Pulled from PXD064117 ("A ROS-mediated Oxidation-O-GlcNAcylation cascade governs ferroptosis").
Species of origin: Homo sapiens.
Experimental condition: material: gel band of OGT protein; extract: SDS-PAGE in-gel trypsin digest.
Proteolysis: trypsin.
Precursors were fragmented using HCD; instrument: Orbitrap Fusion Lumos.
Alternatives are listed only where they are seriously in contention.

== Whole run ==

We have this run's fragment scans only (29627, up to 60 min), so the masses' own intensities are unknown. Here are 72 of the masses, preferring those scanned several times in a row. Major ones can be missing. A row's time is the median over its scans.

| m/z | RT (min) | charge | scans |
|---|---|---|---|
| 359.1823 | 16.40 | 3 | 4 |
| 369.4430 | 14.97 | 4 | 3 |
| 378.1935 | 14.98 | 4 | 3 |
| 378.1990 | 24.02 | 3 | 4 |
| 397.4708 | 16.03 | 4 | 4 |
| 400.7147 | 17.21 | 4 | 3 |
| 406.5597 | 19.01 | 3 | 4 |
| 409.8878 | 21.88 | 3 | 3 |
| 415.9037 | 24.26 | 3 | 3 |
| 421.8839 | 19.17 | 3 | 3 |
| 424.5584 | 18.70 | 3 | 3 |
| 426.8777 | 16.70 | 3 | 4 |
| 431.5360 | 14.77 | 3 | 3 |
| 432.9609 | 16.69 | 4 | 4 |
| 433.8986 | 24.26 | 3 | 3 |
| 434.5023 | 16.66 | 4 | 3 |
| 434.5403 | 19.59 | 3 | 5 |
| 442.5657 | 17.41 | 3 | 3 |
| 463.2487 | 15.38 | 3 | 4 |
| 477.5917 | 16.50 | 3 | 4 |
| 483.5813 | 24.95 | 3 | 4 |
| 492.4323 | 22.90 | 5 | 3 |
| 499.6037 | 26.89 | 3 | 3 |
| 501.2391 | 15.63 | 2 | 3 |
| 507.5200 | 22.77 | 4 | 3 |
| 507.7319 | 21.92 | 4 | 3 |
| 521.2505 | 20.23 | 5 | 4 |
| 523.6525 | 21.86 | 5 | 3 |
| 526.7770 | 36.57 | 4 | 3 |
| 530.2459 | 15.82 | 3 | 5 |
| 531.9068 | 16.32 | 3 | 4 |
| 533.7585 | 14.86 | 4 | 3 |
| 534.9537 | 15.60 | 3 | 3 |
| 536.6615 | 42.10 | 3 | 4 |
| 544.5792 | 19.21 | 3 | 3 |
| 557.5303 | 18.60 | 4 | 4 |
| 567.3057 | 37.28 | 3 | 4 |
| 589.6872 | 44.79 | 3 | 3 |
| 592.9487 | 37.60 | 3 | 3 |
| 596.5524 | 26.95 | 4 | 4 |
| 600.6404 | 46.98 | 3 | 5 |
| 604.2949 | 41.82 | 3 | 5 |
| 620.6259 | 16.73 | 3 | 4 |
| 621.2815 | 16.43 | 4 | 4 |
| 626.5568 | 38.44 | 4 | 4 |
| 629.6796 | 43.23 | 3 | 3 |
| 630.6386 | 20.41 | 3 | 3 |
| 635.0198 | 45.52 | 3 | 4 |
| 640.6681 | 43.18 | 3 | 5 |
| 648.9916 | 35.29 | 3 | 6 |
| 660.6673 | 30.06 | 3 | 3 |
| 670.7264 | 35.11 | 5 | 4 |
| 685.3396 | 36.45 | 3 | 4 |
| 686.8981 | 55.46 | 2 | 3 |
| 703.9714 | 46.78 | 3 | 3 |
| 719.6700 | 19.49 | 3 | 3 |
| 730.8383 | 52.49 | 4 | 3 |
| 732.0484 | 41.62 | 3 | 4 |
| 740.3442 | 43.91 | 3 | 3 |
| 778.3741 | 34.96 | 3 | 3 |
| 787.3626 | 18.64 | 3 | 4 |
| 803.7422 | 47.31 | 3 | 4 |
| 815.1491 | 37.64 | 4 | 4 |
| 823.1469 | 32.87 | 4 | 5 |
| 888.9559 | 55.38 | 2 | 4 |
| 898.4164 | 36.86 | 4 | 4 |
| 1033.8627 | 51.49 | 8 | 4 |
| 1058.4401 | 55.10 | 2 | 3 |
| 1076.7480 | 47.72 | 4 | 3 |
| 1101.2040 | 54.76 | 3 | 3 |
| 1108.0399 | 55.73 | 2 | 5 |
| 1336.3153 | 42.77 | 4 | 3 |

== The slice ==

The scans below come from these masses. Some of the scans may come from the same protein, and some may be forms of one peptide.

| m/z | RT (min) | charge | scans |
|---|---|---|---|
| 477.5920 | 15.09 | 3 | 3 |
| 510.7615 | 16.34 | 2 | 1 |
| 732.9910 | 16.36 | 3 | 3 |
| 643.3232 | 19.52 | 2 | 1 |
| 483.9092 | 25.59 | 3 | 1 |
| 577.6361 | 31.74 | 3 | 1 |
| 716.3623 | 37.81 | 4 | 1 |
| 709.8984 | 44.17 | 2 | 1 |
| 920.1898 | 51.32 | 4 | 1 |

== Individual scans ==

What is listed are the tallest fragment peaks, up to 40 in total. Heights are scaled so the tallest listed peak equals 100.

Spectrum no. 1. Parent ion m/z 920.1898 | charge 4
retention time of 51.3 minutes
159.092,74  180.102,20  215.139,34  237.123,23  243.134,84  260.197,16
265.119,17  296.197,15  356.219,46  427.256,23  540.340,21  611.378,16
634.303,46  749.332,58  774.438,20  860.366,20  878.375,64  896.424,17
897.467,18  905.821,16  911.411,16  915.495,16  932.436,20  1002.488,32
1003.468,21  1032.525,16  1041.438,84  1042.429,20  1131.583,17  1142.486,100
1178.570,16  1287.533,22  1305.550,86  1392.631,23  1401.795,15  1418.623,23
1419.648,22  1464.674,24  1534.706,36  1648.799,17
Annotated peaks: 1142.486 y10; 1305.550 y11; 1041.438 y9; 243.134 b2; 159.092 imm. W; 878.375 y8; 749.332 y7; 356.219 b3; 634.303 y6; 215.139 a2; 237.123 int. YT-CO; 427.256 int. ELLA; 1418.623 y12; 1287.533 y11-H2O; 540.340 b5; 774.438 b7; 860.366 y8-H2O; 265.119 int. YT; 611.378 b6; 1032.525 b9; 260.197 y2
Candidate: LELLAAYEEVIREESAADWALYTYEDGSDDLK
P(correct): 90%
Runners-up: none
From: Drebrin (DBN1, Q16643)

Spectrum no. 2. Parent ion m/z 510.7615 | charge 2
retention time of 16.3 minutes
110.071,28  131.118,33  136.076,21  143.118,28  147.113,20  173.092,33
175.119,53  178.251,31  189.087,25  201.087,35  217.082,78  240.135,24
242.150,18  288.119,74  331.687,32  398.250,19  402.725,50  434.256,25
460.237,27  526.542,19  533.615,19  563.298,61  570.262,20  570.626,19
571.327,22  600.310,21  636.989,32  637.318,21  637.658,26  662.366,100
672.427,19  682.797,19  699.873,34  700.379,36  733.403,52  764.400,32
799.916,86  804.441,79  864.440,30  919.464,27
Annotated peaks: 662.366 y5; 804.441 y7; 217.082 b2; 288.119 b3; 563.298 y4; 175.119 y1; 733.403 y6; 402.725 y7 2+; 331.687 y5 2+; 919.464 y8; 460.237 y8 2+; 434.256 y3; 189.087 a2; 242.150 int. AAV
Candidate: TDAAVEMKR
P(correct): 99%
Runners-up: none
From: Drebrin (DBN1, Q16643)

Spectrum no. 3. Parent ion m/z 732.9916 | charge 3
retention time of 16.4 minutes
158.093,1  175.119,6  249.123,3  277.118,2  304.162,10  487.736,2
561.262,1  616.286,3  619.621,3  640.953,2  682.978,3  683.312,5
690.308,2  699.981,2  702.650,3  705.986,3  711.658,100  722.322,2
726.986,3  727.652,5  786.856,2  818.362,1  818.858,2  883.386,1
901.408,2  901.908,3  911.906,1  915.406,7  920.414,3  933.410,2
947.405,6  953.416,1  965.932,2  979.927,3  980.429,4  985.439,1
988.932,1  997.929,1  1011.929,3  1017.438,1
Annotated peaks: 711.658 p-CH4SO 3+; 304.162 y2; 947.405 b14 2+; 175.119 y1; 1011.929 b15 2+; 249.123 a2; 726.986 p-H2O 3+; 616.286 y9 2+; 487.736 y7 2+; 640.953 y14 3+; 277.118 b2; 818.858 b12 2+; 818.362 y6; 561.262 y4; 158.093 y1-NH3
Candidate: FEQERM(+15.99)EQERQEQEER
P(correct): 99%
Runners-up: none
From: Drebrin (DBN1, Q16643)

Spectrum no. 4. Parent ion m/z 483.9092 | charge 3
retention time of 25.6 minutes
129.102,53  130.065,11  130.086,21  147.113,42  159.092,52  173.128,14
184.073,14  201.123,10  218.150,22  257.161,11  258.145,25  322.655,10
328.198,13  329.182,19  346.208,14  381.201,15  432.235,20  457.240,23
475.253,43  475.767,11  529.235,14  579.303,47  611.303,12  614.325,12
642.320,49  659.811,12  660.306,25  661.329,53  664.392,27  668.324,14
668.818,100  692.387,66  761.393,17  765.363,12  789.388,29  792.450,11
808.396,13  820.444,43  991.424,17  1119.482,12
Annotated peaks: 668.818 y10 2+; 129.102 y1-H2O; 661.329 y5; 159.092 imm. W; 642.320 b5; 475.253 y4; 147.113 y1; 789.388 b6; 660.306 y10-NH3 2+; 457.240 y4-H2O; 218.150 y2; 130.086 y1-NH3; 329.182 y3-NH3; 761.393 a6; 529.235 int. N(+0.98)REQ; 346.208 y3; 808.396 y6; 328.198 y3-H2O; 659.811 y10-H2O 2+; 614.325 a5; 611.303 y9 2+; 322.655 y5-NH3 2+; 201.123 a2
Candidate: IN(+0.98)REQFWEQAK
P(correct): 95%
Runners-up: none
From: Drebrin (DBN1, Q16643)

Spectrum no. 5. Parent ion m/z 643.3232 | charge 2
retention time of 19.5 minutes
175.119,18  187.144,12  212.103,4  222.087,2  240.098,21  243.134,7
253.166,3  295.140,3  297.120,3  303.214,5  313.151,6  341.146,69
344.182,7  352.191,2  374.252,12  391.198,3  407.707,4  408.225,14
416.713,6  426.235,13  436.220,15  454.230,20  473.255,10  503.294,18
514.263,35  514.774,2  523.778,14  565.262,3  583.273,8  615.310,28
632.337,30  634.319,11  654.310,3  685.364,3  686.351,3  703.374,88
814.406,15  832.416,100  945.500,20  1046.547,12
Annotated peaks: 832.416 y7; 703.374 y6; 341.146 b3; 632.337 y5; 615.310 y5-NH3; 240.098 b2; 454.230 b4; 945.500 y8; 503.294 y4; 175.119 y1; 814.406 y7-H2O; 436.220 b4-H2O; 523.778 y9 2+; 426.235 a4; 374.252 y3; 1046.547 y9; 634.319 p-H2O 2+; 473.255 y8 2+; 583.273 b5; 243.134 int. LE; 344.182 int. TLE; 313.151 a3; 416.713 y7 2+; 303.214 y2; 212.103 a2; 407.707 y7-H2O 2+; 565.262 b5-H2O; 685.364 y6-H2O; 654.310 b6; 686.351 y6-NH3; 352.191 y6 2+; 222.087 b2-H2O; 514.774 y9-H2O 2+
Candidate: (-17.03)-QQTLEAEEAKR
P(correct): 99%
Runners-up: none
From: Drebrin (DBN1, Q16643)

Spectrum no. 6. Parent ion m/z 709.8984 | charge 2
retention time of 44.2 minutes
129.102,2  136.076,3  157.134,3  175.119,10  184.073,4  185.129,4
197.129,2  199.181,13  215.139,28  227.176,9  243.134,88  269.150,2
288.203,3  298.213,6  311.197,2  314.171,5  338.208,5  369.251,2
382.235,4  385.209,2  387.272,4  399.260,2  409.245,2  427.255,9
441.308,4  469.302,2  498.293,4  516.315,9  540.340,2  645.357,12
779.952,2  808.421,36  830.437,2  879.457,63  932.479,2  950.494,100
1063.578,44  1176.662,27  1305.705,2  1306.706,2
Annotated peaks: 950.494 y8; 243.134 b2; 879.457 y7; 1063.578 y9; 808.421 y6; 215.139 a2; 1176.662 y10; 199.181 int. LL-CO; 645.357 y5; 175.119 y1; 427.255 int. ELLA; 516.315 y4; 227.176 int. LL; 298.213 int. LLA; 338.208 b3-H2O; 185.129 int. LA; 387.272 y3; 441.308 a4; 288.203 y2; 157.134 int. LA-CO; 136.076 imm. Y; 1306.706 y11 13C; 469.302 b4; 932.479 y8-H2O; 1305.705 y11; 540.340 b5; 369.251 int. LLAA
Candidate: LELLAAYEEVIR
P(correct): 99%
Runners-up: none
From: Drebrin (DBN1, Q16643)

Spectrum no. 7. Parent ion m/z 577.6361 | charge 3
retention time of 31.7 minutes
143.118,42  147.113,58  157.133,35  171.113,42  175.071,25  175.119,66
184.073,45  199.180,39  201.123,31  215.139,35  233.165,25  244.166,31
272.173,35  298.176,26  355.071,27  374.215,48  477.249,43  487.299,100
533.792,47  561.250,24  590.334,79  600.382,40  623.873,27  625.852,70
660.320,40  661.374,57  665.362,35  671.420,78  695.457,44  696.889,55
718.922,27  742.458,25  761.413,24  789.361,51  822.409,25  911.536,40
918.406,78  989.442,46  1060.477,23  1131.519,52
Annotated peaks: 487.299 y4; 918.406 b8; 671.420 y6; 175.119 y1; 1131.519 b11; 789.361 b7; 374.215 y3; 989.442 b9; 600.382 y5; 660.320 b6; 742.458 y7; 561.250 b5; 1060.477 b10
Candidate: KSESEVEEAAAIIAQR
P(correct): 99%
Runners-up: none
From: Drebrin (DBN1, Q16643)

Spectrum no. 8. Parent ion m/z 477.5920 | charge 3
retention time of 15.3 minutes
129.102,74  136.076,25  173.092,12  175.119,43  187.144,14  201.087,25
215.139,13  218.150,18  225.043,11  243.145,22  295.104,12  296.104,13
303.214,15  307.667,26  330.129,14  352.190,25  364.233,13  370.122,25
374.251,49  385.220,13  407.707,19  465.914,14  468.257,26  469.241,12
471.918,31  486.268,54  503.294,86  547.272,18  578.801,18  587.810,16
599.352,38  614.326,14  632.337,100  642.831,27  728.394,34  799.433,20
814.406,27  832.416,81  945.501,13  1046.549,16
Compared with scan 5, the neutral mass is about 145.12 Da heavier. Recurring here: that scan's y2, y3, y4, y5, y6 2+, y7, y8 and y9. Moved by the same mass: that scan's b2 to 385.220 (b3 here), b3 to 486.268 (b4 here), b4 to 599.352 (b5 here), b5 to 728.394 (b6 here), b6 to 799.433 (b7 here).
Annotated peaks: 632.337 y5; 503.294 y4; 832.416 y7; 486.268 b4; 374.251 y3; 175.119 y1; 599.352 b5; 728.394 b6; 471.918 p-NH3 3+; 814.406 y7-H2O; 642.831 y11-H2O 2+; 307.667 y5-H2O 2+; 468.257 b4-H2O; 352.190 y6 2+; 201.087 int. EA; 243.145 y4-H2O 2+; 799.433 b7; 407.707 y7-H2O 2+; 578.801 y10-H2O 2+; 587.810 y10 2+; 1046.549 y9; 303.214 y2; 614.326 y5-H2O; 187.144 int. TL-CO; 330.129 int. EAE; 945.501 y8; 385.220 b3; 215.139 int. TL; 173.092 int. EA-CO; 469.241 b4-NH3
Candidate: KQQTLEAEEAKR
P(correct): 99%
Runners-up: none
From: Drebrin (DBN1, Q16643)

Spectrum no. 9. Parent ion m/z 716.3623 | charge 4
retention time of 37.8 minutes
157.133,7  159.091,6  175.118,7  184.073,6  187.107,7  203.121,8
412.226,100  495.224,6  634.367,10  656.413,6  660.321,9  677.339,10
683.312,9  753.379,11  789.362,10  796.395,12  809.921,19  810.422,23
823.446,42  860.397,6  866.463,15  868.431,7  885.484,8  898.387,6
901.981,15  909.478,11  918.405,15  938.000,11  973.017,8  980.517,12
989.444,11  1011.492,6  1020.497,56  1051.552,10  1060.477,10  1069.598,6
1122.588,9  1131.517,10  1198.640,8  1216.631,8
Compared with scan 7, this peptide measures about 1131.53 Da heavier. Recurring here: that scan's b6, b7, b8, b9, b10 and b11.
Annotated peaks: 412.226 y6 2+; 1020.497 b19 2+; 823.446 y6; 810.422 y13 2+ 13C; 809.921 y13 2+; 918.405 b8; 901.981 y15 2+; 866.463 y14 2+; 989.444 b9; 753.379 y12 2+; 1060.477 b10; 677.339 int. PREFF; 1131.517 b11; 789.362 b7; 660.321 b6; 973.017 y17 2+; 495.224 b9 2+; 1011.492 b19-H2O 2+
Candidate: KSESEVEEAAAIIAQRPDN(+0.98)PREFFK
P(correct): 90%
Runners-up: none
From: Drebrin (DBN1, Q16643)

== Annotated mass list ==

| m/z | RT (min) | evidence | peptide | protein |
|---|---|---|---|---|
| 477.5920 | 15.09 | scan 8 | KQQTLEAEEAKR | DBN1 |
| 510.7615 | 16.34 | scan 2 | TDAAVEMKR | DBN1 |
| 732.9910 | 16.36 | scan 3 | FEQERM(+15.99)EQERQEQEER | DBN1 |
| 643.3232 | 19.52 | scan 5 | (-17.03)-QQTLEAEEAKR | DBN1 |
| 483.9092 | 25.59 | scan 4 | IN(+0.98)REQFWEQAK | DBN1 |
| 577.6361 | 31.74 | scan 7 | KSESEVEEAAAIIAQR | DBN1 |
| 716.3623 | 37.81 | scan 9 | KSESEVEEAAAIIAQRPDN(+0.98)PREFFK | DBN1 |
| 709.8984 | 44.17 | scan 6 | LELLAAYEEVIR | DBN1 |
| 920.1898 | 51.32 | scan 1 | LELLAAYEEVIREESAADWALYTYEDGSDDLK | DBN1 |

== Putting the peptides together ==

- Scans 1, 2, 3, 4, 5, 6, 7, 8 and 9: 9 peptides of Drebrin (DBN1, Q16643). These scans cover residues 11-42, 166-185, 206-221, 238-249 and 271-295 of its 649 residues.